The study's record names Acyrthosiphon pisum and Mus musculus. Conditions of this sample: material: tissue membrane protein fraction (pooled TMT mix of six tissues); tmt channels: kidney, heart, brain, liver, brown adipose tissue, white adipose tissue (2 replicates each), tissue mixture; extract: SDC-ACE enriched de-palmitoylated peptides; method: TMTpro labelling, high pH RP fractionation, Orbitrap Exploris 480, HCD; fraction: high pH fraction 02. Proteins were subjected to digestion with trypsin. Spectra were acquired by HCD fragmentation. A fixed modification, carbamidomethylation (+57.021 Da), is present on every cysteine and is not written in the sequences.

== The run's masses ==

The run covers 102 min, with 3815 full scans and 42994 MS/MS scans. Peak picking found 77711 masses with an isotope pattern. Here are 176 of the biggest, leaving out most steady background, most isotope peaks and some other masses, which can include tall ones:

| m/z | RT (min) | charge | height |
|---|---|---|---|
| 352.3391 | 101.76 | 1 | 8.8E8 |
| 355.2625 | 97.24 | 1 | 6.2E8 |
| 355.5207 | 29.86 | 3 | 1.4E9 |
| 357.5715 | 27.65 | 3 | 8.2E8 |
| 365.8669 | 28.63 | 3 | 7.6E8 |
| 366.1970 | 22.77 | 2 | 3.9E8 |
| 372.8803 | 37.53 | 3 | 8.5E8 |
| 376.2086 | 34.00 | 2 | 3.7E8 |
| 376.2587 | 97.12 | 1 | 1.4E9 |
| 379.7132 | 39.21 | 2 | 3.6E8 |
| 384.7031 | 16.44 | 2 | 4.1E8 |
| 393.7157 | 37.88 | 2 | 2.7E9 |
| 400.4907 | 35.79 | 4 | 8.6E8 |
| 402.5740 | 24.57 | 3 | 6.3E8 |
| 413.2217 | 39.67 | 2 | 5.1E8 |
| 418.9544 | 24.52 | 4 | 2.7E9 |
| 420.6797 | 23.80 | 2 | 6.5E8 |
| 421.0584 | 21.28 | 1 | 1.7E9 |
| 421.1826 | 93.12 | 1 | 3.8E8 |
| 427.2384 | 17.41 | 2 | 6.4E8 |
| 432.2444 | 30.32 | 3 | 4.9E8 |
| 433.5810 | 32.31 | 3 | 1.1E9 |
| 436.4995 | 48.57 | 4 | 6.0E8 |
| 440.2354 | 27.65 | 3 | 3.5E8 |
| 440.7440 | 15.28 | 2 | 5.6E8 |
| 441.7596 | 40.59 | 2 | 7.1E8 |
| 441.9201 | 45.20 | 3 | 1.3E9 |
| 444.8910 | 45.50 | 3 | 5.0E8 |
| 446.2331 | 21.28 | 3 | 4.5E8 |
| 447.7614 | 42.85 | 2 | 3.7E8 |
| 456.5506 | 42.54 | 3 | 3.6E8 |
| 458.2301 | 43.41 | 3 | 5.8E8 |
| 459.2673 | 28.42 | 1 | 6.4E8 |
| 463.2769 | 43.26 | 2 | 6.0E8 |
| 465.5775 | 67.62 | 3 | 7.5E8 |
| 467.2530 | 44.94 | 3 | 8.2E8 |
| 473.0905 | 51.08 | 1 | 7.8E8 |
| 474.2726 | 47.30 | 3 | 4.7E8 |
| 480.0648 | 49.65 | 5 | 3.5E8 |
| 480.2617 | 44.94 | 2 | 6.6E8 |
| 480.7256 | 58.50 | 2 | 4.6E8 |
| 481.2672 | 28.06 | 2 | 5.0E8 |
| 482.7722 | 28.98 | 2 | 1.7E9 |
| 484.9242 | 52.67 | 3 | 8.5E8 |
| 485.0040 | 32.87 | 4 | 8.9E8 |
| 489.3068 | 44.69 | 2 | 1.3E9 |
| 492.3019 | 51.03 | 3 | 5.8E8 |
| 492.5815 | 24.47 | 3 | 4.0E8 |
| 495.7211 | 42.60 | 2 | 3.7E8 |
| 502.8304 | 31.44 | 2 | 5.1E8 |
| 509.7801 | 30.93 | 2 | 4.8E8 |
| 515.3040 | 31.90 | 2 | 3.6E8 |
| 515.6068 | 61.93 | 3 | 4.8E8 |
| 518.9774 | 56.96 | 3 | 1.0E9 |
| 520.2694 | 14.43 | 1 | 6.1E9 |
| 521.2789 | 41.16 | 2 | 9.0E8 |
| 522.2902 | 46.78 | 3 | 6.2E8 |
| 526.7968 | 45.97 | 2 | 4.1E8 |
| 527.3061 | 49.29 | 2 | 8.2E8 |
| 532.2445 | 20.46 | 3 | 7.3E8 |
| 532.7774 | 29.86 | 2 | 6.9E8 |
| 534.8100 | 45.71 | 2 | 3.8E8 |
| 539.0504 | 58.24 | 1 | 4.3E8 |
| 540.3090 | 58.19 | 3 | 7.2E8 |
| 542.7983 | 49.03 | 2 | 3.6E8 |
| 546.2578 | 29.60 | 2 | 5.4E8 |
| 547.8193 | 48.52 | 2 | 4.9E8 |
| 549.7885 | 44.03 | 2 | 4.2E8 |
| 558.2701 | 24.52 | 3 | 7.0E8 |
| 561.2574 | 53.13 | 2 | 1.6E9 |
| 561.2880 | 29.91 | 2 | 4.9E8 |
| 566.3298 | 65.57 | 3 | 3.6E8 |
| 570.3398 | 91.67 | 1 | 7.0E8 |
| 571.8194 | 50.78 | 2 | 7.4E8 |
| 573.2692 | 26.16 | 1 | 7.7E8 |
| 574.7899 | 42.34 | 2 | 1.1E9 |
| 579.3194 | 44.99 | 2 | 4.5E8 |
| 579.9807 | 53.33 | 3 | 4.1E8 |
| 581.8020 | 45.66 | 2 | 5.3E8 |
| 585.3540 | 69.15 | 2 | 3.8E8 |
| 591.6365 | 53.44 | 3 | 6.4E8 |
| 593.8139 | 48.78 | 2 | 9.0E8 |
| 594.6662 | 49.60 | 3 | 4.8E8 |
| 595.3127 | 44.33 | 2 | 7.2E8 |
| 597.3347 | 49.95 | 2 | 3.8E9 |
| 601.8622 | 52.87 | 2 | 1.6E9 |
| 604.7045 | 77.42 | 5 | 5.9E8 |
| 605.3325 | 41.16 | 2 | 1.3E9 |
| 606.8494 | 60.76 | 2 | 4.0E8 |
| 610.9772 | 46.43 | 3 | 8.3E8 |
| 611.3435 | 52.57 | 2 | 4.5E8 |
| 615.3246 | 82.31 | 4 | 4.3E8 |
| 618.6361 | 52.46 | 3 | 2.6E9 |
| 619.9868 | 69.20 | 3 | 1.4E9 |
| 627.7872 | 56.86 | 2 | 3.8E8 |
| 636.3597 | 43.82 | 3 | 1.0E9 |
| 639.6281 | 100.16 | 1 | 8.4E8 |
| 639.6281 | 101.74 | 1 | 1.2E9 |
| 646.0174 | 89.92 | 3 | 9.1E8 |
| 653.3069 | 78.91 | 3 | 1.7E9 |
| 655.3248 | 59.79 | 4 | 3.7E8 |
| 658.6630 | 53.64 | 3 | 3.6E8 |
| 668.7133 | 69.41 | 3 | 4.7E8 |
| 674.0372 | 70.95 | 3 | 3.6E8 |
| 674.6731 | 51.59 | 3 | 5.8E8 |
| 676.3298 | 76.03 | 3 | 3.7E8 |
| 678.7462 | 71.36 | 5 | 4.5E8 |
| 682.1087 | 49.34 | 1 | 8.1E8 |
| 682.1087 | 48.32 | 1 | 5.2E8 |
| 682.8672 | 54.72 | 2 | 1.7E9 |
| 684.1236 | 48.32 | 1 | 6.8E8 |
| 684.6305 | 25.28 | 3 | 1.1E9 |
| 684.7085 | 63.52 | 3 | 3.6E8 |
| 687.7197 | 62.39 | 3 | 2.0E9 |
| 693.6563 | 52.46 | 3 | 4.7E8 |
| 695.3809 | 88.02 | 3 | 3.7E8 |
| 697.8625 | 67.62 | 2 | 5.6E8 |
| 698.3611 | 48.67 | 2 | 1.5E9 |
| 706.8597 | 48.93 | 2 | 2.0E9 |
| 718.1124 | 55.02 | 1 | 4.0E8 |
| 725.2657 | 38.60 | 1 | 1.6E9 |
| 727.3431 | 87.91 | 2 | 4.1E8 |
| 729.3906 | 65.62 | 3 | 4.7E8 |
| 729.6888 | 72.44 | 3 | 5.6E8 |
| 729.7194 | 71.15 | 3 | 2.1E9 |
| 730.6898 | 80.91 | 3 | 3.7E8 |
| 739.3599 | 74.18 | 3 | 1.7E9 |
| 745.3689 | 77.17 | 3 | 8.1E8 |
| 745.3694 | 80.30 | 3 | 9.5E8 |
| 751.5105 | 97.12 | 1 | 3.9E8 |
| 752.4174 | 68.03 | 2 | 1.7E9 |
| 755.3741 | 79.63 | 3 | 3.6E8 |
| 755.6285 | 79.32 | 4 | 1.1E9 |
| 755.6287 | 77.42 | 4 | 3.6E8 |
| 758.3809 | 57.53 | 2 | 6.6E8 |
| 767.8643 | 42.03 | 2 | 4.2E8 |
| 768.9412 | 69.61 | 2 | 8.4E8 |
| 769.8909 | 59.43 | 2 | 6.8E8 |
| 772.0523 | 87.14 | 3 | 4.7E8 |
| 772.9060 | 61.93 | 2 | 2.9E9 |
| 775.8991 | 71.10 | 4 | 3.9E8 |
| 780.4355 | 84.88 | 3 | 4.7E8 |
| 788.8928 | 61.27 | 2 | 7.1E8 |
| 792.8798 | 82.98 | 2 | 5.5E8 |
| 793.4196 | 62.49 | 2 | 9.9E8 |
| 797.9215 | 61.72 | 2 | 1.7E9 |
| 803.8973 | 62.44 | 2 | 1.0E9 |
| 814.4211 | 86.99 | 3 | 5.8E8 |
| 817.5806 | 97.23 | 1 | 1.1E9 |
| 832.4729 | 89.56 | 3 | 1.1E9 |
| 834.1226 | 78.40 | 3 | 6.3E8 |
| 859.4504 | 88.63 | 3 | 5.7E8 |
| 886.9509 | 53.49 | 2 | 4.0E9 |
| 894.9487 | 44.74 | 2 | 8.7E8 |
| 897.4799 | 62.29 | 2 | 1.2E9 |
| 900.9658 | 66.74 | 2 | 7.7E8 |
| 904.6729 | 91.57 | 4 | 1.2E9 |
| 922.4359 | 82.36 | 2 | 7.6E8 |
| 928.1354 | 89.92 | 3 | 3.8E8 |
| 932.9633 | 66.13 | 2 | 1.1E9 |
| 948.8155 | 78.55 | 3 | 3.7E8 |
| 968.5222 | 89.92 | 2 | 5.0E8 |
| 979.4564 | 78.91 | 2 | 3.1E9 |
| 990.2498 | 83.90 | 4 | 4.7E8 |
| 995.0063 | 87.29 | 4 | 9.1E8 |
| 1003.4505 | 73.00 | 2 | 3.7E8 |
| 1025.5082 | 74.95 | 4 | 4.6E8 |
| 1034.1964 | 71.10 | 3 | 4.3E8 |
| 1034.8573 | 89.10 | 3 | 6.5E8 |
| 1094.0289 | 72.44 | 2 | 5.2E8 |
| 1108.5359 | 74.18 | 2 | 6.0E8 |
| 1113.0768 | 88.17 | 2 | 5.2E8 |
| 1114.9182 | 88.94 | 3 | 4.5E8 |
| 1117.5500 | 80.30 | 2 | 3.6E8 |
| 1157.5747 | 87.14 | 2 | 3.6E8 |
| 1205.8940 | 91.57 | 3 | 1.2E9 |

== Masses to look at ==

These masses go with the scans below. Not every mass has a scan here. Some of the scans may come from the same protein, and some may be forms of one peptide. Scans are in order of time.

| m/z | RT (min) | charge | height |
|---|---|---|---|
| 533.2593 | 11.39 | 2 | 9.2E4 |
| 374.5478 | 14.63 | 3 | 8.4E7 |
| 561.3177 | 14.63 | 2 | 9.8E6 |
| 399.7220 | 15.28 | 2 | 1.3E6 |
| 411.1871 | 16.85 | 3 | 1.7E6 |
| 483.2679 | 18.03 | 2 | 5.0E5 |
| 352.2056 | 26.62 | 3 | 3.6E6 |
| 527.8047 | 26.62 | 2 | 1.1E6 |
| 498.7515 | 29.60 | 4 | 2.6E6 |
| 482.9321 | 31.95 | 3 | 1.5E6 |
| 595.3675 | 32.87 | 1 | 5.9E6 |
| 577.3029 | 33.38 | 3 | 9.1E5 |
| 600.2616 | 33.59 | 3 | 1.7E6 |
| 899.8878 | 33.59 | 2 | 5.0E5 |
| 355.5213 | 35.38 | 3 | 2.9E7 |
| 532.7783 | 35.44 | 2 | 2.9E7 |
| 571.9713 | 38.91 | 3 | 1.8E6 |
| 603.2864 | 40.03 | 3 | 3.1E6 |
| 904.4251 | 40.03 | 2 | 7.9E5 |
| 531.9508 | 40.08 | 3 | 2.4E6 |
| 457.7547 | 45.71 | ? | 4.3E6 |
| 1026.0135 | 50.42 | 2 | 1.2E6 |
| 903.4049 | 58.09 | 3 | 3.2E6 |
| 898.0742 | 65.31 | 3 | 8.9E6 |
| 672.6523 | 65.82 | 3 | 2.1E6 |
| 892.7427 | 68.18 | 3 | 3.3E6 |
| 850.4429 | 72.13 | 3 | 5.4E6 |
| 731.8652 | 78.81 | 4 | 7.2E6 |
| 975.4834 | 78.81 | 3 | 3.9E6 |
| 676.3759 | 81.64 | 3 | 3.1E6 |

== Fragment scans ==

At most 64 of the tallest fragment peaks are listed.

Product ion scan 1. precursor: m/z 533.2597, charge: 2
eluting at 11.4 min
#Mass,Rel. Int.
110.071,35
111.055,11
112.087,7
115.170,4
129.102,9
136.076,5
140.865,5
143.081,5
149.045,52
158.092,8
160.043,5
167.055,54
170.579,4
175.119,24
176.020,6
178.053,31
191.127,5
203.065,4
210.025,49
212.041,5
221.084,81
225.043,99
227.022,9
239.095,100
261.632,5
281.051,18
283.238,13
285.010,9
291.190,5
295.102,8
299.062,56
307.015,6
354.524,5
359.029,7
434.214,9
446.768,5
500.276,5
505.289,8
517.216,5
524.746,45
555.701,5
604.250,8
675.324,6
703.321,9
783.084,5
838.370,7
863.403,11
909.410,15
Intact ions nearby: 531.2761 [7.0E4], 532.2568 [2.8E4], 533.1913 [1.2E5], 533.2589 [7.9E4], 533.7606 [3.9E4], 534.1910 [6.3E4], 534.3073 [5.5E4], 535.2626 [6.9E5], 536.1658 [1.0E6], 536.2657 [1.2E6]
Ions assigned: 175.12 [y_1]; 838.37 [y_7]; 909.41 [y_8]; 517.22 [b_4]; 604.25 [b_5]; 703.32 [b_6]; 158.09 [y_1-NH3]; 675.32 [a_6]; 524.75 [parent-NH3++]; 112.09 [imm(R-NH3)]
First choice: RACESVSTR - 90%
Protein: Hexokinase-4 (Gck, P52792)

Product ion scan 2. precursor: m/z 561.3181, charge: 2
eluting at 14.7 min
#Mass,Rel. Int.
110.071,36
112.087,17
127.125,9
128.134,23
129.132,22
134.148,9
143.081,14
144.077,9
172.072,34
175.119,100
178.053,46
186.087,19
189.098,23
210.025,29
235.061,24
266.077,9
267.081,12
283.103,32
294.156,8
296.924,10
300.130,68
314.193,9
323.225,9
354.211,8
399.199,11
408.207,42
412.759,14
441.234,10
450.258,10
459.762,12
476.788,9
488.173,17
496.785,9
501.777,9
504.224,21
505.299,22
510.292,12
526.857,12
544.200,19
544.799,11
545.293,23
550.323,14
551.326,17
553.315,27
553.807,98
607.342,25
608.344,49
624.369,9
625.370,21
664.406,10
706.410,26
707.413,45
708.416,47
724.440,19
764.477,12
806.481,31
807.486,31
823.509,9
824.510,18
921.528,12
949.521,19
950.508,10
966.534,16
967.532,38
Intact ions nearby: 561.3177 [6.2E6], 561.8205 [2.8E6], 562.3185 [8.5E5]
Ions assigned: 175.12 [y_1]; 624.37 [y_5]; 172.07 [b_2]; 300.13 [b_3]; 399.20 [b_4]; 314.19 [y_2-NH3]; 550.32 [y_4-NH3]; 607.34 [y_5-NH3]; 706.41 [y_6-NH3]; 283.10 [b_3-NH3]; 144.08 [a_2]; 294.16 [int VGH]; 450.26 [int GHVR]; 110.07 [imm(H)]; 112.09 [imm(R-NH3)]
First choice: NGQVVGHVRR - 98%
Protein: Sarcosine dehydrogenase, mitochondrial (Sardh, Q99LB7)

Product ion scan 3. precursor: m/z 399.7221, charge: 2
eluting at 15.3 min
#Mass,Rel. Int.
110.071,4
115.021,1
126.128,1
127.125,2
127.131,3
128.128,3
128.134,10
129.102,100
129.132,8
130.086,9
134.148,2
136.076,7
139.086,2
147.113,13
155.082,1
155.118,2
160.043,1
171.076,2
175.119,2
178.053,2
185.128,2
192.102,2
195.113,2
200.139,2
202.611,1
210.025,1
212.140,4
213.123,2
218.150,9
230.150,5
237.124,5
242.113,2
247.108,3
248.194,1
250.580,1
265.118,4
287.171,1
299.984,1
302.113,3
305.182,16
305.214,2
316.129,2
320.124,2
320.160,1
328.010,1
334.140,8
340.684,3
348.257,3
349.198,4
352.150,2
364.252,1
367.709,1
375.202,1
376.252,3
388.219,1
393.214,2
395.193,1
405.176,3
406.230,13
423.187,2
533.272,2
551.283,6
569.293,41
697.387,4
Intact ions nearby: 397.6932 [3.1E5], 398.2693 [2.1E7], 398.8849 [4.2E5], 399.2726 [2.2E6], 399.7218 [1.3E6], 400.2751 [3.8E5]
Ions assigned: 147.11 [y_1]; 218.15 [y_2]; 305.18 [y_3]; 406.23 [y_4]; 569.29 [y_5]; 697.39 [y_6]; 349.20 [y_6++]; 230.15 [b_2]; 393.21 [b_3]; 129.10 [y_1-H2O]; 130.09 [y_1-NH3]; 200.14 [y_2-H2O]; 287.17 [y_3-H2O]; 388.22 [y_4-H2O]; 551.28 [y_5-H2O]; 340.68 [y_6-NH3++]; 212.14 [b_2-H2O]; 213.12 [b_2-NH3]; 375.20 [b_3-H2O]; 334.14 [int YTS-H2O]; 352.15 [int YTS]; 423.19 [int YTSA]; 136.08 [imm(Y)]
First choice: TKYTSAK - 99%
Protein: Histone H2B type 1-K (H2bc12, Q8CGP1) (or a close relative)

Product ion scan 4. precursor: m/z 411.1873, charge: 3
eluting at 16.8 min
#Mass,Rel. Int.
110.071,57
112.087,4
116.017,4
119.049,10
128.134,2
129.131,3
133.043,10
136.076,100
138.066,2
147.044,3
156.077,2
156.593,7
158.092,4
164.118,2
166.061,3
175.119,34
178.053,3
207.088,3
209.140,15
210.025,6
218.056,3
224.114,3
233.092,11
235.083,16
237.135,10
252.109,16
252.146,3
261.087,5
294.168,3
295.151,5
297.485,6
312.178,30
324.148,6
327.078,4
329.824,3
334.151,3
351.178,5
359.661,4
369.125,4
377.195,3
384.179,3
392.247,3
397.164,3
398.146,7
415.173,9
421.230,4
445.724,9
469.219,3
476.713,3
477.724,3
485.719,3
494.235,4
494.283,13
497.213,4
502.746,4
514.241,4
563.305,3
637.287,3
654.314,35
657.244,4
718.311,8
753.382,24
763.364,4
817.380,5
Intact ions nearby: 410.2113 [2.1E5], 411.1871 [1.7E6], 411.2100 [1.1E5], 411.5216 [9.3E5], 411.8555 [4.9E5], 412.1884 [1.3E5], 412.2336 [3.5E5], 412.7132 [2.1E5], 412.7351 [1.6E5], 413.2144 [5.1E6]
Ions assigned: 175.12 [y_1]; 312.18 [y_2]; 156.59 [y_2++]; 718.31 [y_5]; 359.66 [y_5++]; 817.38 [y_6]; 477.72 [y_7++]; 415.17 [b_3]; 514.24 [b_4]; 158.09 [y_1-NH3]; 294.17 [y_2-H2O]; 295.15 [y_2-NH3]; 494.28 [y_4-CH4SO]; 654.31 [y_5-CH4SO]; 753.38 [y_6-CH4SO]; 445.72 [y_7-CH4SO++]; 261.09 [b_2-NH3]; 397.16 [b_3-H2O]; 398.15 [b_3-NH3]; 497.21 [b_4-NH3]; 657.24 [b_5-NH3]; 209.14 [int HV-CO]; 224.11 [int NH-CO]; 237.14 [int HV]; 252.11 [int NH]; 351.18 [int NHV]; 110.07 [imm(H)]; 112.09 [imm(R-NH3)]; 133.04 [imm(C(cam))]; 136.08 [imm(Y)]
First choice: YNHVCM[Oxidation]VHR - 99%
Protein: Tryptophan 2,3-dioxygenase (Tdo2, P48776)

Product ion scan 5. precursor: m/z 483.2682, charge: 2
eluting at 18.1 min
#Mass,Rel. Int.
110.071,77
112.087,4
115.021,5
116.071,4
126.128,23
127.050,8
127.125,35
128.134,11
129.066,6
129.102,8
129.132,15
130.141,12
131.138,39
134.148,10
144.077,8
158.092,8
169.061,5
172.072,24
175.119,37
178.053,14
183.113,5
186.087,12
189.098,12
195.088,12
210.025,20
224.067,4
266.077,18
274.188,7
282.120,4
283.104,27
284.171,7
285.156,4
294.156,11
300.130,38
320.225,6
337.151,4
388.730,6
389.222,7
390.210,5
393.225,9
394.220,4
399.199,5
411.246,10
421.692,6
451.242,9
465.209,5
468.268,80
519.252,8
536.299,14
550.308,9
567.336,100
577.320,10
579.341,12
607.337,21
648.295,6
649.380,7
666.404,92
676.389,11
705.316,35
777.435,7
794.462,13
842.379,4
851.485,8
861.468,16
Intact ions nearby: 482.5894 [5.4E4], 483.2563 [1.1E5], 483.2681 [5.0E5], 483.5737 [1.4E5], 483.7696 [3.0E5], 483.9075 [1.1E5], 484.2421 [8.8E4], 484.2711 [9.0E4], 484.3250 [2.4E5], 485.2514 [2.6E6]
Against scan 2, the neutral mass is about 156.10 Da lighter. The peaks in common include that scan's b_2, b_3, b_4 and y_1. Shifted by that mass: that scan's y_5 to 468.27 (y_4 here).
Ions assigned: 175.12 [y_1]; 274.19 [y_2]; 411.25 [y_3]; 468.27 [y_4]; 567.34 [y_5]; 284.17 [y_5++]; 666.40 [y_6]; 794.46 [y_7]; 851.49 [y_8]; 172.07 [b_2]; 300.13 [b_3]; 399.20 [b_4]; 158.09 [y_1-NH3]; 394.22 [y_3-NH3]; 451.24 [y_4-NH3]; 550.31 [y_5-NH3]; 649.38 [y_6-NH3]; 777.44 [y_7-NH3]; 389.22 [y_7-NH3++]; 282.12 [b_3-H2O]; 283.10 [b_3-NH3]; 144.08 [a_2]; 186.09 [int GQ]; 195.09 [int GH]; 285.16 [int GQV]; 294.16 [int VGH]; 393.23 [int VVGH]; 110.07 [imm(H)]; 112.09 [imm(R-NH3)]
First choice: NGQVVGHVR - 99%
Protein: Sarcosine dehydrogenase, mitochondrial (Sardh, Q99LB7)

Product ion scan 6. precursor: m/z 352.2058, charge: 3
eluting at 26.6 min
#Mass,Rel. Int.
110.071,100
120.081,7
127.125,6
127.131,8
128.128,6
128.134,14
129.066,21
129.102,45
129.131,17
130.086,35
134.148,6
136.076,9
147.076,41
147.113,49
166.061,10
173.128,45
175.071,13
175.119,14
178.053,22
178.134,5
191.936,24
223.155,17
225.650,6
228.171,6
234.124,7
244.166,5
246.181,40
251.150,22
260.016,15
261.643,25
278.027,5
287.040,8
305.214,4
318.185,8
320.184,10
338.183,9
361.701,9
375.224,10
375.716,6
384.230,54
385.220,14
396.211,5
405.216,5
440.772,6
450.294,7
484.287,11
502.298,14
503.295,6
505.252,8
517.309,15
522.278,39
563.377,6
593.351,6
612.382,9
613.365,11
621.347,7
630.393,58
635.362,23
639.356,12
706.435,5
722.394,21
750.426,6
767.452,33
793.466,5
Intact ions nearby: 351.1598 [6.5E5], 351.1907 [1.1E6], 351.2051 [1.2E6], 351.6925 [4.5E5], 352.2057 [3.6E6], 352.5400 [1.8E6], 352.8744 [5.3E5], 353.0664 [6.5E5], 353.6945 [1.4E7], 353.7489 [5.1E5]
Ions assigned: 147.11 [y_1]; 246.18 [y_2]; 517.31 [y_4]; 630.39 [y_5]; 767.45 [y_6]; 384.23 [y_6++]; 440.77 [y_7++]; 484.29 [y_8++]; 175.07 [b_2]; 405.22 [b_7++]; 129.10 [y_1-H2O]; 130.09 [y_1-NH3]; 228.17 [y_2-H2O]; 612.38 [y_5-H2O]; 613.37 [y_5-NH3]; 750.43 [y_6-NH3]; 375.22 [y_6-H2O++]; 375.72 [y_6-NH3++]; 396.21 [b_7-H2O++]; 147.08 [a_2]; 223.16 [int LH-CO]; 251.15 [int LH]; 338.18 [int SLH]; 385.22 [int IRD]; 522.28 [int HIRD]; 110.07 [imm(H)]
First choice: SSLHIRDVK - 99%
Protein: Neural cell adhesion molecule 2 (Ncam2, O35136)

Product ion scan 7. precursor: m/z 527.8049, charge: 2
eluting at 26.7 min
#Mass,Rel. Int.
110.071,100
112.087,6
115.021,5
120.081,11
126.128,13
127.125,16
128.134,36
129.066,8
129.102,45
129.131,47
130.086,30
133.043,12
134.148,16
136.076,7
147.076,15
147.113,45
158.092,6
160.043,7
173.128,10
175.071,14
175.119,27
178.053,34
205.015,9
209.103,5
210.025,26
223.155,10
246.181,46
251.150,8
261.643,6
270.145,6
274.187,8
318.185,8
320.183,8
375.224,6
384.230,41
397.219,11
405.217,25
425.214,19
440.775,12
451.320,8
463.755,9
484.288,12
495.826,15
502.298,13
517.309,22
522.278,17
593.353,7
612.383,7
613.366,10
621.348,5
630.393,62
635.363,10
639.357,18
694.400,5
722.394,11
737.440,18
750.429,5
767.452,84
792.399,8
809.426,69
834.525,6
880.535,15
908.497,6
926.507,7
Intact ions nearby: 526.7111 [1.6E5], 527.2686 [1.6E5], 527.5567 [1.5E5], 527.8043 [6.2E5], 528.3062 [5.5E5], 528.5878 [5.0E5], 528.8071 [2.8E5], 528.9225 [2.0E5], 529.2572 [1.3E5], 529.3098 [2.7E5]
Same neutral mass as scan 6, in a different charge state and at about the same time. The peaks in common include scan 6's y_1, y_2, y_4, y_5, y_6, y_6++, y_7++ and y_8++.
Ions assigned: 147.11 [y_1]; 246.18 [y_2]; 517.31 [y_4]; 630.39 [y_5]; 767.45 [y_6]; 384.23 [y_6++]; 880.54 [y_7]; 440.78 [y_7++]; 484.29 [y_8++]; 175.07 [b_2]; 425.21 [b_4]; 694.40 [b_6]; 809.43 [b_7]; 405.22 [b_7++]; 908.50 [b_8]; 129.10 [y_1-H2O]; 130.09 [y_1-NH3]; 612.38 [y_5-H2O]; 613.37 [y_5-NH3]; 750.43 [y_6-NH3]; 375.22 [y_6-H2O++]; 270.15 [b_3-H2O]; 792.40 [b_7-NH3]; 147.08 [a_2]; 397.22 [a_4]; 223.16 [int LH-CO]; 251.15 [int LH]; 522.28 [int HIRD]; 110.07 [imm(H)]; 112.09 [imm(R-NH3)]
First choice: SSLHIRDVK - 99%
Protein: Neural cell adhesion molecule 2 (Ncam2, O35136)

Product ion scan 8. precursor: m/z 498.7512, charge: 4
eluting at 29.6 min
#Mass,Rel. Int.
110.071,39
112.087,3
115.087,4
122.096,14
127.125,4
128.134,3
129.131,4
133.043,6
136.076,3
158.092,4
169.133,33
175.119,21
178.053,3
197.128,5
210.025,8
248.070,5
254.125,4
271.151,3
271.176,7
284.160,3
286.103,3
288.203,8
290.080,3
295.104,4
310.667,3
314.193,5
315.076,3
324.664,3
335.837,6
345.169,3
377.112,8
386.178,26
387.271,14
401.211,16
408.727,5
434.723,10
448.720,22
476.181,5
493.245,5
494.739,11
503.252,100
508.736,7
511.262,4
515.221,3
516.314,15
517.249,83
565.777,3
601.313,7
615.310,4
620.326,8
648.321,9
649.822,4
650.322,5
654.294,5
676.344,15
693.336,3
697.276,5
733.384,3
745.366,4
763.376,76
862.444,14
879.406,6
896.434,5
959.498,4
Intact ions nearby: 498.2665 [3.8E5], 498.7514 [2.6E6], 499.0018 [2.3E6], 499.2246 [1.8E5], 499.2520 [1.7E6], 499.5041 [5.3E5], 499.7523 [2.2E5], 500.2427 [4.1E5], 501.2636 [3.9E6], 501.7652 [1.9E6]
Ions assigned: 175.12 [y_1]; 288.20 [y_2]; 387.27 [y_3]; 516.31 [y_4]; 676.34 [y_5]; 763.38 [y_6]; 862.44 [y_7]; 959.50 [y_8]; 271.15 [b_2]; 386.18 [b_3]; 515.22 [b_4]; 896.43 [b_7]; 448.72 [b_7++]; 517.25 [b_8++]; 345.17 [b_8+++]; 565.78 [b_9++]; 615.31 [b_10++]; 158.09 [y_1-NH3]; 271.18 [y_2-NH3]; 745.37 [y_6-H2O]; 254.13 [b_2-NH3]; 654.29 [b_5-NH3]; 879.41 [b_7-NH3]; 508.74 [b_8-NH3++]; 649.82 [b_11-H2O++]; 169.13 [int PV-CO]; 197.13 [int PV]; 248.07 [int SC]; 284.16 [int PVS]; 290.08 [int CE]; 377.11 [int SCE]; 476.18 [int VSCE]; 511.26 [int ERPQ]; 110.07 [imm(H)]; 112.09 [imm(R-NH3)]; 133.04 [imm(C(cam))]; 650.32 [b_11-H2O++ isotope]
First choice: NRDERPQHPVSCEVIR - 99%
Protein: tRNA-dihydrouridine(20) synthase [NAD(P)+]-like (Dus2, Q9D7B1)

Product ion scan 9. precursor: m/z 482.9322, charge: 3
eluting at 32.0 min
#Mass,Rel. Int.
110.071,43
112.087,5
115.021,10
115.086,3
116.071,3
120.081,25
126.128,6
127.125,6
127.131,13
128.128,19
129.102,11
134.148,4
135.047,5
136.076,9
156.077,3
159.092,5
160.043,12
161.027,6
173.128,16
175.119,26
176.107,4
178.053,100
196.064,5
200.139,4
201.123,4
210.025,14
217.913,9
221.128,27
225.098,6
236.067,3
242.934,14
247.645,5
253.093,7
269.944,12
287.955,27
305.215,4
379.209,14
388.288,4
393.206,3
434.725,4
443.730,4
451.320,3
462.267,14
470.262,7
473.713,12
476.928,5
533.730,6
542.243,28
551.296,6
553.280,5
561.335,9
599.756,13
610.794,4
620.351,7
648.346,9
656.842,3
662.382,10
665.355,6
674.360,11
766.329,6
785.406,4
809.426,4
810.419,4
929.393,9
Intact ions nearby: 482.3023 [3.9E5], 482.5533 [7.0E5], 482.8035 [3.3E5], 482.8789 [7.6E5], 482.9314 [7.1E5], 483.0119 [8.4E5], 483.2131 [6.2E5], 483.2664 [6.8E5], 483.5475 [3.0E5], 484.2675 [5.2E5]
Ions assigned: 175.12 [y_1]; 462.27 [y_4]; 561.34 [y_5]; 662.38 [y_6]; 674.36 [y_12++]; 648.35 [b_6]; 785.41 [b_7]; 393.21 [b_7++]; 443.73 [b_8++]; 665.36 [y_12-H2O++]; 434.73 [b_8-H2O++]; 620.35 [a_6]; 476.93 [parent-H2O+++]; 110.07 [imm(H)]; 112.09 [imm(R-NH3)]; 120.08 [imm(F)]
First choice: VSSRFAHTVVTSR - 99%
Protein: Inter alpha-trypsin inhibitor, heavy chain 4 (Itih4, A6X935)

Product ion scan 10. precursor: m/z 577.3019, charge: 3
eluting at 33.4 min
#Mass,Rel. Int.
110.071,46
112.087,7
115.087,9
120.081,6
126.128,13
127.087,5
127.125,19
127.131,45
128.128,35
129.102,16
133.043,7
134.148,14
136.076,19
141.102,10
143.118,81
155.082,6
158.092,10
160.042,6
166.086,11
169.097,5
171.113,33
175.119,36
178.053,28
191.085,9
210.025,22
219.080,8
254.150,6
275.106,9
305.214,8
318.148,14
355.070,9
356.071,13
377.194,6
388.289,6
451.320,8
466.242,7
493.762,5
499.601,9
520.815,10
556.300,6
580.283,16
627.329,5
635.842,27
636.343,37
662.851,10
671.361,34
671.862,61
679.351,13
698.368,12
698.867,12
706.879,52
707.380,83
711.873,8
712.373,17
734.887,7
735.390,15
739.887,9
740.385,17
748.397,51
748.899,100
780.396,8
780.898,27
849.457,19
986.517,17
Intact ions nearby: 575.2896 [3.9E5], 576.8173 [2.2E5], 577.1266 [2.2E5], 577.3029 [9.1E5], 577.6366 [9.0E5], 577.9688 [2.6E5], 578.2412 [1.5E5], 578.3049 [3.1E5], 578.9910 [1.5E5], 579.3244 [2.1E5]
Ions assigned: 175.12 [y_1]; 466.24 [y_4]; 580.28 [y_5]; 679.35 [y_6]; 849.46 [y_8]; 986.52 [y_9]; 493.76 [y_9++]; 635.84 [y_12++]; 671.36 [y_13++]; 706.88 [y_14++]; 780.40 [y_15++]; 171.11 [b_2]; 318.15 [b_3]; 158.09 [y_1-NH3]; 377.19 [y_3-H2O]; 627.33 [y_12-NH3++]; 662.85 [y_13-NH3++]; 698.37 [y_14-NH3++]; 748.40 [y_15-CH4SO++]; 254.15 [b_3-CH4SO]; 143.12 [a_2]; 110.07 [imm(H)]; 112.09 [imm(R-NH3)]; 136.08 [imm(Y)]; 636.34 [y_12++ isotope]; 698.87 [y_14-NH3++ isotope]; 707.38 [y_14++ isotope]
First choice: AVM[Oxidation]AAGARHGLVNAGYR - 99%
Protein: Sarcosine dehydrogenase, mitochondrial (Sardh, Q99LB7)

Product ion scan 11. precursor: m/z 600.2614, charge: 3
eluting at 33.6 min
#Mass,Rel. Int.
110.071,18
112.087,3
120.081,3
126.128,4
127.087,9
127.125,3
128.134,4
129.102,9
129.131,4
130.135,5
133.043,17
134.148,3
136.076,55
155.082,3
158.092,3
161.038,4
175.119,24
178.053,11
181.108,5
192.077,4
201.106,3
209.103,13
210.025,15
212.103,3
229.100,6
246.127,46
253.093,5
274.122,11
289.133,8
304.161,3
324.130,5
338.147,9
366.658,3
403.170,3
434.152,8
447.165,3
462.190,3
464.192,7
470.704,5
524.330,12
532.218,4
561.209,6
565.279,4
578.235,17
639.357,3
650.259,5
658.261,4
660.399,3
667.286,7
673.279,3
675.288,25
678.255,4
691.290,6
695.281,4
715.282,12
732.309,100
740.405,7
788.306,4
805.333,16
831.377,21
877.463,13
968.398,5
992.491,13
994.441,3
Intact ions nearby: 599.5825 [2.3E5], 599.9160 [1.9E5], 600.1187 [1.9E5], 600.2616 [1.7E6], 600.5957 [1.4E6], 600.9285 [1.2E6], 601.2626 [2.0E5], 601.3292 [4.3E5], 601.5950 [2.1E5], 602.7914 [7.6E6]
Ions assigned: 175.12 [y_1]; 304.16 [y_2]; 464.19 [y_3]; 578.24 [y_4]; 675.29 [y_5]; 338.15 [y_5++]; 732.31 [y_6]; 366.66 [y_6++]; 831.38 [y_7]; 994.44 [y_8]; 274.12 [b_2]; 434.15 [b_3]; 691.29 [b_5]; 805.33 [b_6]; 403.17 [b_6++]; 968.40 [b_7]; 158.09 [y_1-NH3]; 447.17 [y_3-NH3]; 561.21 [y_4-NH3]; 658.26 [y_5-NH3]; 715.28 [y_6-NH3]; 673.28 [b_5-H2O]; 788.31 [b_6-NH3]; 133.04 [a_1]; 246.13 [a_2]; 127.09 [int GP-CO]; 155.08 [int GP]; 212.10 [int PN]; 289.13 [int CK]; 532.22 [int CKEN]; 112.09 [imm(R-NH3)]; 136.08 [imm(Y)]
First choice: CICKENYVGPNCER - 99%
Protein: Laminin subunit alpha-4 (Lama4, P97927)

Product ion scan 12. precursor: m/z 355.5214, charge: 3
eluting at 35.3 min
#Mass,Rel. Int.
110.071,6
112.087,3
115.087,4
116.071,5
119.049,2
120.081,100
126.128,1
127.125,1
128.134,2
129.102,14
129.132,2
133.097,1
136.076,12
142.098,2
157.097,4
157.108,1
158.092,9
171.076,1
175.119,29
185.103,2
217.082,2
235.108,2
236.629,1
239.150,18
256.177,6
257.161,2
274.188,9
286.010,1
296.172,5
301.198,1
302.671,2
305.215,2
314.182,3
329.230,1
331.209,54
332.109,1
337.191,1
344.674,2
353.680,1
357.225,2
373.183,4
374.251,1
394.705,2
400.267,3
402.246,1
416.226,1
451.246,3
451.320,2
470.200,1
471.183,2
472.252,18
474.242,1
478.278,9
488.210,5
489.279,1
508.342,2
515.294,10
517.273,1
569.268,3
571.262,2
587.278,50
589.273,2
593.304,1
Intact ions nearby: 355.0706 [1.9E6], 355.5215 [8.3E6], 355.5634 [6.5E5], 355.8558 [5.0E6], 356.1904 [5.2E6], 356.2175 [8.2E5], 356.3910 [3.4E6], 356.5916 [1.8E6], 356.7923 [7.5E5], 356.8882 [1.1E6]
Ions assigned: 175.12 [y_1]; 274.19 [y_2]; 331.21 [y_3]; 478.28 [y_4]; 593.30 [y_5]; 256.18 [b_2]; 357.23 [b_3]; 472.25 [b_4]; 236.63 [b_4++]; 587.28 [b_5]; 157.11 [y_1-H2O]; 158.09 [y_1-NH3]; 257.16 [y_2-NH3]; 314.18 [y_3-NH3]; 474.24 [y_8-H2O++]; 239.15 [b_2-NH3]; 120.08 [b_2-NH3++]; 569.27 [b_5-H2O]; 329.23 [a_3]; 129.10 [int GV-CO]; 157.10 [int GV]; 217.08 [int TD]; 332.11 [int TDD]; 373.18 [int RTD]; 488.21 [int RTDD]; 112.09 [imm(R-NH3)]
First choice: VRTDDFGVR - 99%
Protein: Sarcosine dehydrogenase, mitochondrial (Sardh, Q99LB7)

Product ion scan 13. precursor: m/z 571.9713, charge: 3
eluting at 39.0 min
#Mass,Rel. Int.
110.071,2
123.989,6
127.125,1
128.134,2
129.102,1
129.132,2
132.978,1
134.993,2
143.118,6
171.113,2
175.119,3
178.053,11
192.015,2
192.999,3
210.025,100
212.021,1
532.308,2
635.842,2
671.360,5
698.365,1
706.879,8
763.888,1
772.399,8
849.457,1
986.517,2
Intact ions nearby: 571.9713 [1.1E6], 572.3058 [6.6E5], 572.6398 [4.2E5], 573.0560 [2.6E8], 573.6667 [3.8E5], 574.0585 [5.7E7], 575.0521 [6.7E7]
Compared with scan 10, this peptide measures about 15.99 Da lighter. Shared peaks include that scan's b_2, y_1, y_8, y_9, y_12++, y_13++ and y_14++. Shifted by that mass, divided by the ion's charge: scan 10's y_15++ to 772.40.
Ions assigned: 175.12 [y_1]; 849.46 [y_8]; 986.52 [y_9]; 635.84 [y_12++]; 671.36 [y_13++]; 706.88 [y_14++]; 772.40 [y_15++]; 171.11 [b_2]; 698.37 [y_14-NH3++]; 763.89 [y_15-NH3++]; 143.12 [a_2]; 110.07 [imm(H)]
First choice: AVMAAGARHGLVNAGYR - 90%
Protein: Sarcosine dehydrogenase, mitochondrial (Sardh, Q99LB7)

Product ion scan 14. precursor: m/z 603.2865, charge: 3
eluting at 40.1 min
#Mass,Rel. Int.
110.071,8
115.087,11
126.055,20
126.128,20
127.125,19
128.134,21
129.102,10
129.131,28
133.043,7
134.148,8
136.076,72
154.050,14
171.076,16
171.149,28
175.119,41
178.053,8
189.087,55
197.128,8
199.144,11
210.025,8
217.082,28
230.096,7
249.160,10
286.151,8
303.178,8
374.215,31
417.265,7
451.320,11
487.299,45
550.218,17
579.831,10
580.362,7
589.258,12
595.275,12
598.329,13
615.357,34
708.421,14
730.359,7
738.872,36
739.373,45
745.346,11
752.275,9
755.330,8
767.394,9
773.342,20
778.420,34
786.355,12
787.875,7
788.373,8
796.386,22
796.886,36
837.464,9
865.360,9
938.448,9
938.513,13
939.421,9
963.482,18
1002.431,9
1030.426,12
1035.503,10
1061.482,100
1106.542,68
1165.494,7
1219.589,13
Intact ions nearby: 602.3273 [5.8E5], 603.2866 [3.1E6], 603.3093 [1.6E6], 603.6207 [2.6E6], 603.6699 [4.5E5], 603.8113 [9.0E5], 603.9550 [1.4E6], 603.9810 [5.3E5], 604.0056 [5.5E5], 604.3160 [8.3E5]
Ions assigned: 175.12 [y_1]; 303.18 [y_2]; 374.22 [y_3]; 487.30 [y_4]; 615.36 [y_5]; 778.42 [y_6]; 938.45 [y_7]; 1035.50 [y_8]; 1219.59 [y_10]; 738.87 [y_12++]; 796.39 [y_13++]; 217.08 [b_2]; 589.26 [b_5]; 773.34 [b_7]; 1030.43 [b_9]; 286.15 [y_2-NH3]; 598.33 [y_5-NH3]; 730.36 [y_12-NH3++]; 787.88 [y_13-NH3++]; 755.33 [b_7-H2O]; 189.09 [a_2]; 745.35 [a_7]; 1002.43 [a_9]; 133.04 [imm(C(cam))]; 136.08 [imm(Y)]; 739.37 [y_12++ isotope]; 788.37 [y_13-NH3++ isotope]; 796.89 [y_13++ isotope]
First choice: SEDTRPSPCYQLAQR - 99%
Protein: Large ribosomal subunit protein mL38 (Mrpl38, Q8K2M0)

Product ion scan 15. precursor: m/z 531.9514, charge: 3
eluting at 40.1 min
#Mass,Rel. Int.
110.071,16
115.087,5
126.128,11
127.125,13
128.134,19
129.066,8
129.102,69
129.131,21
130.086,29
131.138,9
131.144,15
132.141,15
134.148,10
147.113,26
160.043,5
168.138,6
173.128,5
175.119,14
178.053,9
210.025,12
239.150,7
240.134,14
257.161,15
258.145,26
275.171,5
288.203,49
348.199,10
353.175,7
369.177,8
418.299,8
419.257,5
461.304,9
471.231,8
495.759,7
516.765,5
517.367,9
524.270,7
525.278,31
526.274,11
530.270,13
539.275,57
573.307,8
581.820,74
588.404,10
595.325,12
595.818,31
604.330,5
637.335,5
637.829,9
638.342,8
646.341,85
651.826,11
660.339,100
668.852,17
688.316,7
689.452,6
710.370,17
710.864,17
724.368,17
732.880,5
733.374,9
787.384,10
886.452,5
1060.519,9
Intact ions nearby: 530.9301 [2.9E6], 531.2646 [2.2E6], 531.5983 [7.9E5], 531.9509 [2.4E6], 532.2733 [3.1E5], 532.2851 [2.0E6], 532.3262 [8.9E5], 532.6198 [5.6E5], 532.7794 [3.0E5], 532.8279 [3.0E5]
Ions assigned: 147.11 [y_1]; 275.17 [y_2]; 604.33 [y_5]; 353.18 [b_5++]; 495.76 [b_8++]; 539.28 [b_9++]; 595.82 [b_10++]; 660.34 [b_11++]; 724.37 [b_12++]; 129.10 [y_1-H2O]; 130.09 [y_1-NH3]; 257.16 [y_2-H2O]; 258.15 [y_2-NH3]; 710.37 [y_12-H2O++]; 710.86 [y_12-NH3++]; 688.32 [b_5-NH3]; 787.38 [b_6-NH3]; 886.45 [b_7-NH3]; 1060.52 [b_9-NH3]; 530.27 [b_9-H2O++]; 651.83 [b_11-NH3++]; 526.27 [parent-NH3+++]
First choice: RSSW[Dioxidation]RVVSSIEQK - 85%
Protein: 14-3-3 protein zeta/delta (Ywhaz, P63101)

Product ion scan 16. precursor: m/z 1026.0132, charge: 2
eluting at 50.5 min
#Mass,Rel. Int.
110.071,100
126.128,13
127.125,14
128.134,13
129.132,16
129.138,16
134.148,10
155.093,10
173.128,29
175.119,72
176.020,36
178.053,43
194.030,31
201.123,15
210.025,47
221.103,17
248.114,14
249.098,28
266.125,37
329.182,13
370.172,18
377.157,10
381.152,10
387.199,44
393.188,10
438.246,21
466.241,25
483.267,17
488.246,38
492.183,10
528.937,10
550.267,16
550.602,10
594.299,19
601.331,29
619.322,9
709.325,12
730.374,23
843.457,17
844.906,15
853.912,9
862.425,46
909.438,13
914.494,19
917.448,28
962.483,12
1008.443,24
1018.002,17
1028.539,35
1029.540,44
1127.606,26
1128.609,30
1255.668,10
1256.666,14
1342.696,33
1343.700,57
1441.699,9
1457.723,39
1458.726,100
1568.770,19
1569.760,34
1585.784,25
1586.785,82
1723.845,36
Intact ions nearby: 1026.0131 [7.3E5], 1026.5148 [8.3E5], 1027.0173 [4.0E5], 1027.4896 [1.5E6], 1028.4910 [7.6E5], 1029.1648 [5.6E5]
Ions assigned: 175.12 [y_1]; 387.20 [y_3]; 488.25 [y_4]; 601.33 [y_5]; 730.37 [y_6]; 843.46 [y_7]; 914.49 [y_8]; 1028.54 [y_9]; 1127.61 [y_10]; 1255.67 [y_11]; 1342.70 [y_12]; 1457.72 [y_13]; 1585.78 [y_14]; 201.12 [b_2]; 329.18 [b_3]; 466.24 [b_4]; 594.30 [b_5]; 709.33 [b_6]; 370.17 [y_3-NH3]; 917.45 [y_16-NH3++]; 173.13 [a_2]; 438.25 [a_4]; 266.13 [int QH]; 381.15 [int HQD]; 110.07 [imm(H)]; 1029.54 [y_9 isotope]; 1128.61 [y_10 isotope]; 1256.67 [y_11 isotope]
First choice: TVQHQDSQVNALEITPDR - 99%
Protein: Target of rapamycin complex subunit LST8 (Mlst8, Q9DCJ1)

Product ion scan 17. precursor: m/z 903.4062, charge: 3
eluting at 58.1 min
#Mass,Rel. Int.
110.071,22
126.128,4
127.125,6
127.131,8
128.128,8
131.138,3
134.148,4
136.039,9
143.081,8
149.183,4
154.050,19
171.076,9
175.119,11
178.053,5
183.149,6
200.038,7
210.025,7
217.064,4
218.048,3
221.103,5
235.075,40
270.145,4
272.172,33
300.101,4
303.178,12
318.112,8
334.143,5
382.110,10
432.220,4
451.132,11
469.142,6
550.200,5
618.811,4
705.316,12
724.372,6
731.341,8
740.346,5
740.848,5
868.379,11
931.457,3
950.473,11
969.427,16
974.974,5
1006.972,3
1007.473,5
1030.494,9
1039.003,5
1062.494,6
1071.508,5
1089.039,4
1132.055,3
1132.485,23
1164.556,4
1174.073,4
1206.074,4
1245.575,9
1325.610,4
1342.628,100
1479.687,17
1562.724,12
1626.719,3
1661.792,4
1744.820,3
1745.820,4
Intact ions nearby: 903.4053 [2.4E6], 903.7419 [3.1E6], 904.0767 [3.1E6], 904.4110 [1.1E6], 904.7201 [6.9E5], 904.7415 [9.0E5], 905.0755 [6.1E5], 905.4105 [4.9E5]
Ions assigned: 175.12 [y_1]; 303.18 [y_2]; 432.22 [y_3]; 705.32 [y_6]; 868.38 [y_7]; 969.43 [y_8]; 1132.49 [y_9]; 1245.58 [y_10]; 1342.63 [y_11]; 1479.69 [y_12]; 740.35 [y_12++]; 1626.72 [y_13]; 1006.97 [y_17++]; 382.11 [b_3]; 469.14 [b_4]; 1325.61 [y_11-NH3]; 731.34 [y_12-H2O++]; 1562.72 [y_13-CH4SO]; 1661.79 [y_14-CH4SO]; 974.97 [y_17-CH4SO++]; 1062.49 [y_18-NH3++]; 451.13 [b_4-H2O]; 550.20 [b_5-H2O]; 110.07 [imm(H)]; 740.85 [y_12++ isotope]; 1007.47 [y_17++ isotope]
First choice: SMM[Dioxidation]SVQSSLVM[Oxidation]HPIYTYGSEEQR - 60% or SM[Dioxidation]MSVQSSLVM[Oxidation]HPIYTYGSEEQR - 30%
Too few site-determining ions to place the modification firmly.
Protein: Glutaryl-CoA dehydrogenase, mitochondrial (Gcdh, Q60759)

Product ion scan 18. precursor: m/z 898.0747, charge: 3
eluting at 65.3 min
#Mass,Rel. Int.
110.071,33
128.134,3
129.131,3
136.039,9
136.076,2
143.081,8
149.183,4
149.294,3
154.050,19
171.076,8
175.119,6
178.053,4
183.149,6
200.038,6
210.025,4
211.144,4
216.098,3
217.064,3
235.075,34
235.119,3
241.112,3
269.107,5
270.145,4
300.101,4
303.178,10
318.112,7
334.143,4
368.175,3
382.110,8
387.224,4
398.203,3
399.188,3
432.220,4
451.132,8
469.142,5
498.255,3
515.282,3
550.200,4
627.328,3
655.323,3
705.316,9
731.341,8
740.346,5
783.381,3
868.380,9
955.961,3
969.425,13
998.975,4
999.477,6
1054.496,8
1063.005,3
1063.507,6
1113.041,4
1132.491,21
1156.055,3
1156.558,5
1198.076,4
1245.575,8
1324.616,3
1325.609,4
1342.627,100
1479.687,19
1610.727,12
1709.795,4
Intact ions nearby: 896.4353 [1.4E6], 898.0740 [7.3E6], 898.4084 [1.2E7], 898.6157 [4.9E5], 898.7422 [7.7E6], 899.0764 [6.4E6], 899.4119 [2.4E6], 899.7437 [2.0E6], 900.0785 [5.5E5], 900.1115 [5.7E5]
Ions assigned: 175.12 [y_1]; 303.18 [y_2]; 432.22 [y_3]; 705.32 [y_6]; 868.38 [y_7]; 969.43 [y_8]; 1132.49 [y_9]; 1245.58 [y_10]; 1342.63 [y_11]; 1479.69 [y_12]; 740.35 [y_12++]; 1610.73 [y_13]; 1709.80 [y_14]; 998.98 [y_17++]; 1063.01 [y_18++]; 1156.06 [y_20++]; 235.08 [b_2]; 382.11 [b_3]; 469.14 [b_4]; 1324.62 [y_11-H2O]; 1325.61 [y_11-NH3]; 731.34 [y_12-H2O++]; 1054.50 [y_18-NH3++]; 171.08 [b_2-CH4SO]; 217.06 [b_2-H2O]; 318.11 [b_3-CH4SO]; 451.13 [b_4-H2O]; 550.20 [b_5-H2O]; 183.15 [int PI-CO]; 211.14 [int PI]; 216.10 [int QS]; 235.12 [int HP]; 241.11 [int MH-CO]; 269.11 [int MH]; 334.14 [int M[Oxidation]SV]; 368.18 [int VMH]; 387.22 [int SSLV]; 110.07 [imm(H)]; 136.08 [imm(Y)]; 999.48 [y_17++ isotope]; 1063.51 [y_18++ isotope]; 1156.56 [y_20++ isotope]
First choice: SM[Oxidation]M[Oxidation]SVQSSLVMHPIYTYGSEEQR - 99%
Protein: Glutaryl-CoA dehydrogenase, mitochondrial (Gcdh, Q60759)

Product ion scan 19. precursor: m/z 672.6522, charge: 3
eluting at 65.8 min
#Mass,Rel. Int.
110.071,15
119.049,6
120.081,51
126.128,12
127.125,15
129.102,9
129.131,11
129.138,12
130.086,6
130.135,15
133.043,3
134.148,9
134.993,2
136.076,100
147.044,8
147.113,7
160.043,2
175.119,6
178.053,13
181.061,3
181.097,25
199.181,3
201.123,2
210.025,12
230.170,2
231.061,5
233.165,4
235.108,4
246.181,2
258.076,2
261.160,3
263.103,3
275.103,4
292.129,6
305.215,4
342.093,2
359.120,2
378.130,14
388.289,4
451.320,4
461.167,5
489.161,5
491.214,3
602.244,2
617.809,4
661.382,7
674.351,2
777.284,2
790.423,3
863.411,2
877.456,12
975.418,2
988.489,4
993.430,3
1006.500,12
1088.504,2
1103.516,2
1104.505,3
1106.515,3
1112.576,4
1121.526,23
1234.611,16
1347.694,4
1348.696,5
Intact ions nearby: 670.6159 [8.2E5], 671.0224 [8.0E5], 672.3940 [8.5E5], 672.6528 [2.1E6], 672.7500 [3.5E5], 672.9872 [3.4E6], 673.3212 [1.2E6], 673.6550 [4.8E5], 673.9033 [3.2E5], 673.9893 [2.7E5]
Ions assigned: 147.11 [y_1]; 246.18 [y_2]; 661.38 [y_5]; 790.42 [y_6]; 877.46 [y_7]; 1006.50 [y_8]; 1121.53 [y_9]; 1234.61 [y_10]; 617.81 [y_10++]; 1347.69 [y_11]; 674.35 [y_11++]; 292.13 [b_2]; 129.10 [y_1-H2O]; 130.09 [y_1-NH3]; 988.49 [y_8-H2O]; 1103.52 [y_9-H2O]; 1104.51 [y_9-NH3]; 275.10 [b_2-NH3]; 993.43 [b_8-NH3]; 231.06 [int DD]; 233.17 [int FL-CO]; 235.11 [int DF-CO]; 261.16 [int FL]; 263.10 [int DF]; 359.12 [int QDD]; 378.13 [int DDF]; 491.21 [int DDFL]; 120.08 [imm(F)]; 133.04 [imm(C(cam))]; 136.08 [imm(Y)]; 1348.70 [y_11 isotope]
First choice: YQDDFLLDESECRVVK - 99%
Protein: Serine/threonine-protein kinase DCLK1 (Dclk1, Q9JLM8)

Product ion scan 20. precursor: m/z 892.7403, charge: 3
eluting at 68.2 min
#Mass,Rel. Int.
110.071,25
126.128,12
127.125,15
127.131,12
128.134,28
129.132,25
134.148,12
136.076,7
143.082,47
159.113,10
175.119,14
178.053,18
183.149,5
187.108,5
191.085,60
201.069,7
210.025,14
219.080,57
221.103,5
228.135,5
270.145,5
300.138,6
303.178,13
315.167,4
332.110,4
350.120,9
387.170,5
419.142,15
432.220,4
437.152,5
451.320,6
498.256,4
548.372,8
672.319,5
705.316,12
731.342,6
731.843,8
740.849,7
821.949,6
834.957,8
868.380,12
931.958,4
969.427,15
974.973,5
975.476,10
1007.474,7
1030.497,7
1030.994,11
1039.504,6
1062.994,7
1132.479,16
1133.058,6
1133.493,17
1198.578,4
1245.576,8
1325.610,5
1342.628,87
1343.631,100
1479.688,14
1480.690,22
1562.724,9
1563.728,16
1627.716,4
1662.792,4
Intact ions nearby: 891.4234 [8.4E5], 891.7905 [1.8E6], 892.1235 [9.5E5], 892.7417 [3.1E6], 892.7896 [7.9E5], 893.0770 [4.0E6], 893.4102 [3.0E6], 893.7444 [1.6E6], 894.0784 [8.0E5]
Compared with scan 18, this peptide measures about 16.00 Da lighter. The peaks in common include that scan's y_2, y_3, y_6, y_7, y_8, y_10, y_11 and y_12.
Ions assigned: 175.12 [y_1]; 303.18 [y_2]; 432.22 [y_3]; 705.32 [y_6]; 868.38 [y_7]; 969.43 [y_8]; 1245.58 [y_10]; 1342.63 [y_11]; 1479.69 [y_12]; 219.08 [b_2]; 350.12 [b_3]; 437.15 [b_4]; 1325.61 [y_11-NH3]; 731.34 [y_12-H2O++]; 1562.72 [y_13-CH4SO]; 201.07 [b_2-H2O]; 332.11 [b_3-H2O]; 419.14 [b_4-H2O]; 191.09 [a_2]; 159.11 [int SV-CO]; 187.11 [int SV]; 228.14 [int VQ]; 315.17 [int SVQ]; 110.07 [imm(H)]; 136.08 [imm(Y)]; 731.84 [y_12-H2O++ isotope]; 1343.63 [y_11 isotope]; 1480.69 [y_12 isotope]; 1563.73 [y_13-CH4SO isotope]
First choice: SMMSVQSSLVM[Oxidation]HPIYTYGSEEQR - 99%
Protein: Glutaryl-CoA dehydrogenase, mitochondrial (Gcdh, Q60759)

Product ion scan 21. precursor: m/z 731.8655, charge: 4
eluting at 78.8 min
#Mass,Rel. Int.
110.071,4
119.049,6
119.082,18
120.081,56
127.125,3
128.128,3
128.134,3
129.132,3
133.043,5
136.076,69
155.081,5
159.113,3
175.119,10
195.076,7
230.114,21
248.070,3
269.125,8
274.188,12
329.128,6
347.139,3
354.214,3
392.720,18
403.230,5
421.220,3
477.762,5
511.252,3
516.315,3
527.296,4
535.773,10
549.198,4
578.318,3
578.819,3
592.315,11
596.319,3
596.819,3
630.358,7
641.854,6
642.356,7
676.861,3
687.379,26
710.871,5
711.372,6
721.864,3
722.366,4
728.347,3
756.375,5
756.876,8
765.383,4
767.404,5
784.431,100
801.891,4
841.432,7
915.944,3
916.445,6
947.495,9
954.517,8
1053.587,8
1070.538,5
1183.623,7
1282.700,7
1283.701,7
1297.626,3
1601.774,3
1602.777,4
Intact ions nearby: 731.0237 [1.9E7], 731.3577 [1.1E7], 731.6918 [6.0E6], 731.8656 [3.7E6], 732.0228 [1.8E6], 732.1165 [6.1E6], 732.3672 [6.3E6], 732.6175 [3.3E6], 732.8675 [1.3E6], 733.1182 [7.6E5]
Ions assigned: 175.12 [y_1]; 274.19 [y_2]; 403.23 [y_3]; 516.32 [y_4]; 630.36 [y_5]; 687.38 [y_6]; 784.43 [y_7]; 392.72 [y_7++]; 947.50 [y_8]; 230.11 [b_2]; 1070.54 [b_9]; 535.77 [b_9++]; 1183.62 [b_10]; 592.32 [b_10++]; 1282.70 [b_11]; 641.85 [b_11++]; 721.86 [b_12++]; 765.38 [b_13++]; 915.94 [b_16++]; 767.40 [y_7-NH3]; 756.38 [b_13-H2O++]; 155.08 [int PG]; 248.07 [int CS]; 269.13 [int PGN]; 329.13 [int VCS-H2O]; 347.14 [int VCS]; 511.25 [int PGNIE]; 728.35 [int PLEHHN]; 110.07 [imm(H)]; 120.08 [imm(F)]; 133.04 [imm(C(cam))]; 136.08 [imm(Y)]; 642.36 [b_11++ isotope]; 722.37 [b_12++ isotope]; 756.88 [b_13-H2O++ isotope]; 916.45 [b_16++ isotope]; 1283.70 [b_11 isotope]
First choice: TQPLEHHNLLVCSVSDFYPGNIEVR - 99%
Protein: H-2 class II histocompatibility antigen, I-A beta chain (H2-Eb1, P18468) (or a close relative)

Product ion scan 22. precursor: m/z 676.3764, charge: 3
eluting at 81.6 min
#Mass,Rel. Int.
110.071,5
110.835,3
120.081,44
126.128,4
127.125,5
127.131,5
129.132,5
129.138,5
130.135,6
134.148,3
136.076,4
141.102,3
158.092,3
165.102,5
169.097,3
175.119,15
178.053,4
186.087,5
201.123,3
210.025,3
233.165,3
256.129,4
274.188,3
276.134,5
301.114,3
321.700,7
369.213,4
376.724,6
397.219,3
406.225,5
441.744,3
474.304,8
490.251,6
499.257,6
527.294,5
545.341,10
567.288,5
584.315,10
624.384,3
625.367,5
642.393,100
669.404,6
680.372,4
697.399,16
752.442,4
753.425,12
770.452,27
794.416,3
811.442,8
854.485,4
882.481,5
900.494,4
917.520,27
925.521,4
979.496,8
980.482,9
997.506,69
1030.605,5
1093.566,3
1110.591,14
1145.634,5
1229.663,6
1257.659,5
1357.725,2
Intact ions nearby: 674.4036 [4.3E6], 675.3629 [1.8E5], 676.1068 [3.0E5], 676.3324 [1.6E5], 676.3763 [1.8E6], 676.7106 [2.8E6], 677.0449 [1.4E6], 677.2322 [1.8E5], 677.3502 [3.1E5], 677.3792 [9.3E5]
Ions assigned: 175.12 [y_1]; 274.19 [y_2]; 474.30 [y_4]; 545.34 [y_5]; 642.39 [y_6]; 321.70 [y_6++]; 770.45 [y_7]; 917.52 [y_8]; 1030.61 [y_9]; 1145.63 [y_10]; 527.29 [b_4]; 584.32 [b_5]; 697.40 [b_6]; 811.44 [b_7]; 406.23 [b_7++]; 882.48 [b_8]; 441.74 [b_8++]; 997.51 [b_9]; 499.26 [b_9++]; 1110.59 [b_10]; 1257.66 [b_11]; 158.09 [y_1-NH3]; 624.38 [y_6-H2O]; 625.37 [y_6-NH3]; 752.44 [y_7-H2O]; 753.43 [y_7-NH3]; 376.72 [y_7-H2O++]; 900.49 [y_8-NH3]; 567.29 [b_5-NH3]; 680.37 [b_6-NH3]; 794.42 [b_7-NH3]; 397.22 [b_7-H2O++]; 979.50 [b_9-H2O]; 980.48 [b_9-NH3]; 490.25 [b_9-H2O++]; 1093.57 [b_10-NH3]; 669.40 [a_6]; 854.49 [a_8]; 1229.66 [a_11]; 141.10 [int PA-CO]; 169.10 [int PA]; 186.09 [int NA]; 201.12 [int SL]; 256.13 [int PAS]; 276.13 [int FQ]; 301.11 [int NAD]; 369.21 [int PASL]; 120.08 [imm(F)]
First choice: QRELGLNADLFQPASLVR - 99%
Protein: E3 ubiquitin-protein ligase HECTD3 (Hectd3, Q3U487)

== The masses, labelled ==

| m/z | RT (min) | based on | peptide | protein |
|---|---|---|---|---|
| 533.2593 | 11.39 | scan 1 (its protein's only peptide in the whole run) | RACESVSTR | Gck (rests on one peptide) |
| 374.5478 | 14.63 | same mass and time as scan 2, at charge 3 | NGQVVGHVRR | Sardh |
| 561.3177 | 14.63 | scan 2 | NGQVVGHVRR | Sardh |
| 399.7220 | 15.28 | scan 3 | TKYTSAK | H2bc12 (or a close relative) |
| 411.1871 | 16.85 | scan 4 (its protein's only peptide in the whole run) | YNHVCM[Oxidation]VHR | Tdo2 (rests on one peptide) |
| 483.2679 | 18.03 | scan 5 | NGQVVGHVR | Sardh |
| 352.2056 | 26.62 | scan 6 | SSLHIRDVK | Ncam2 |
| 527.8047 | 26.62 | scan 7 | SSLHIRDVK | Ncam2 |
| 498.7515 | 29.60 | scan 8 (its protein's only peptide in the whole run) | NRDERPQHPVSCEVIR | Dus2 (rests on one peptide) |
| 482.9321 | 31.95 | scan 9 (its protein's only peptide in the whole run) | VSSRFAHTVVTSR | Itih4 (rests on one peptide) |
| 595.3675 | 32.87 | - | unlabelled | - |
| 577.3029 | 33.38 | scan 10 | AVM[Oxidation]AAGARHGLVNAGYR | Sardh |
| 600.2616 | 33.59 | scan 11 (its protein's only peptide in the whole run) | CICKENYVGPNCER | Lama4 (rests on one peptide) |
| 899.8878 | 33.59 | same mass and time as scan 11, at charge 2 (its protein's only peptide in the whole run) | CICKENYVGPNCER | Lama4 (rests on one peptide) |
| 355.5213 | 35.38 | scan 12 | VRTDDFGVR | Sardh |
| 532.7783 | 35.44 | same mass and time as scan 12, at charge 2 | VRTDDFGVR | Sardh |
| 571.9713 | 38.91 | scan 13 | AVMAAGARHGLVNAGYR | Sardh |
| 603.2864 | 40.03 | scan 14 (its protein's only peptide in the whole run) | SEDTRPSPCYQLAQR | Mrpl38 (rests on one peptide) |
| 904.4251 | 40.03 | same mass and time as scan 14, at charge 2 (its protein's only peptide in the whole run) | SEDTRPSPCYQLAQR | Mrpl38 (rests on one peptide) |
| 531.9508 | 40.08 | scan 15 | RSSW[Dioxidation]RVVSSIEQK | Ywhaz |
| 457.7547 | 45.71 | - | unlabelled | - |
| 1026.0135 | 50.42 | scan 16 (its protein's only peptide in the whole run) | TVQHQDSQVNALEITPDR | Mlst8 (rests on one peptide) |
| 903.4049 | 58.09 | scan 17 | SMM[Dioxidation]SVQSSLVM[Oxidation]HPIYTYGSEEQR (site uncertain) | Gcdh |
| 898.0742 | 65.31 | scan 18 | SM[Oxidation]M[Oxidation]SVQSSLVMHPIYTYGSEEQR | Gcdh |
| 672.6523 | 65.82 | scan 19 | YQDDFLLDESECRVVK | Dclk1 |
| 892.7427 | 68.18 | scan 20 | SMMSVQSSLVM[Oxidation]HPIYTYGSEEQR | Gcdh |
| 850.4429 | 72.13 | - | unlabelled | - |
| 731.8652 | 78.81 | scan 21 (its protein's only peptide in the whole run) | TQPLEHHNLLVCSVSDFYPGNIEVR | H2-Eb1 (or a close relative) (rests on one peptide) |
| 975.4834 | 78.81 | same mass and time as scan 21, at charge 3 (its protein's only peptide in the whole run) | TQPLEHHNLLVCSVSDFYPGNIEVR | H2-Eb1 (or a close relative) (rests on one peptide) |
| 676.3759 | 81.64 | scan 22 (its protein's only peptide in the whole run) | QRELGLNADLFQPASLVR | Hectd3 (rests on one peptide) |

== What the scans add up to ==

- Scans 2, 5, 10, 12 and 13: 4 peptides of Sarcosine dehydrogenase, mitochondrial (Sardh, Q99LB7). These scans cover residues 243-251, 751-767 and 846-855 of its 919 residues.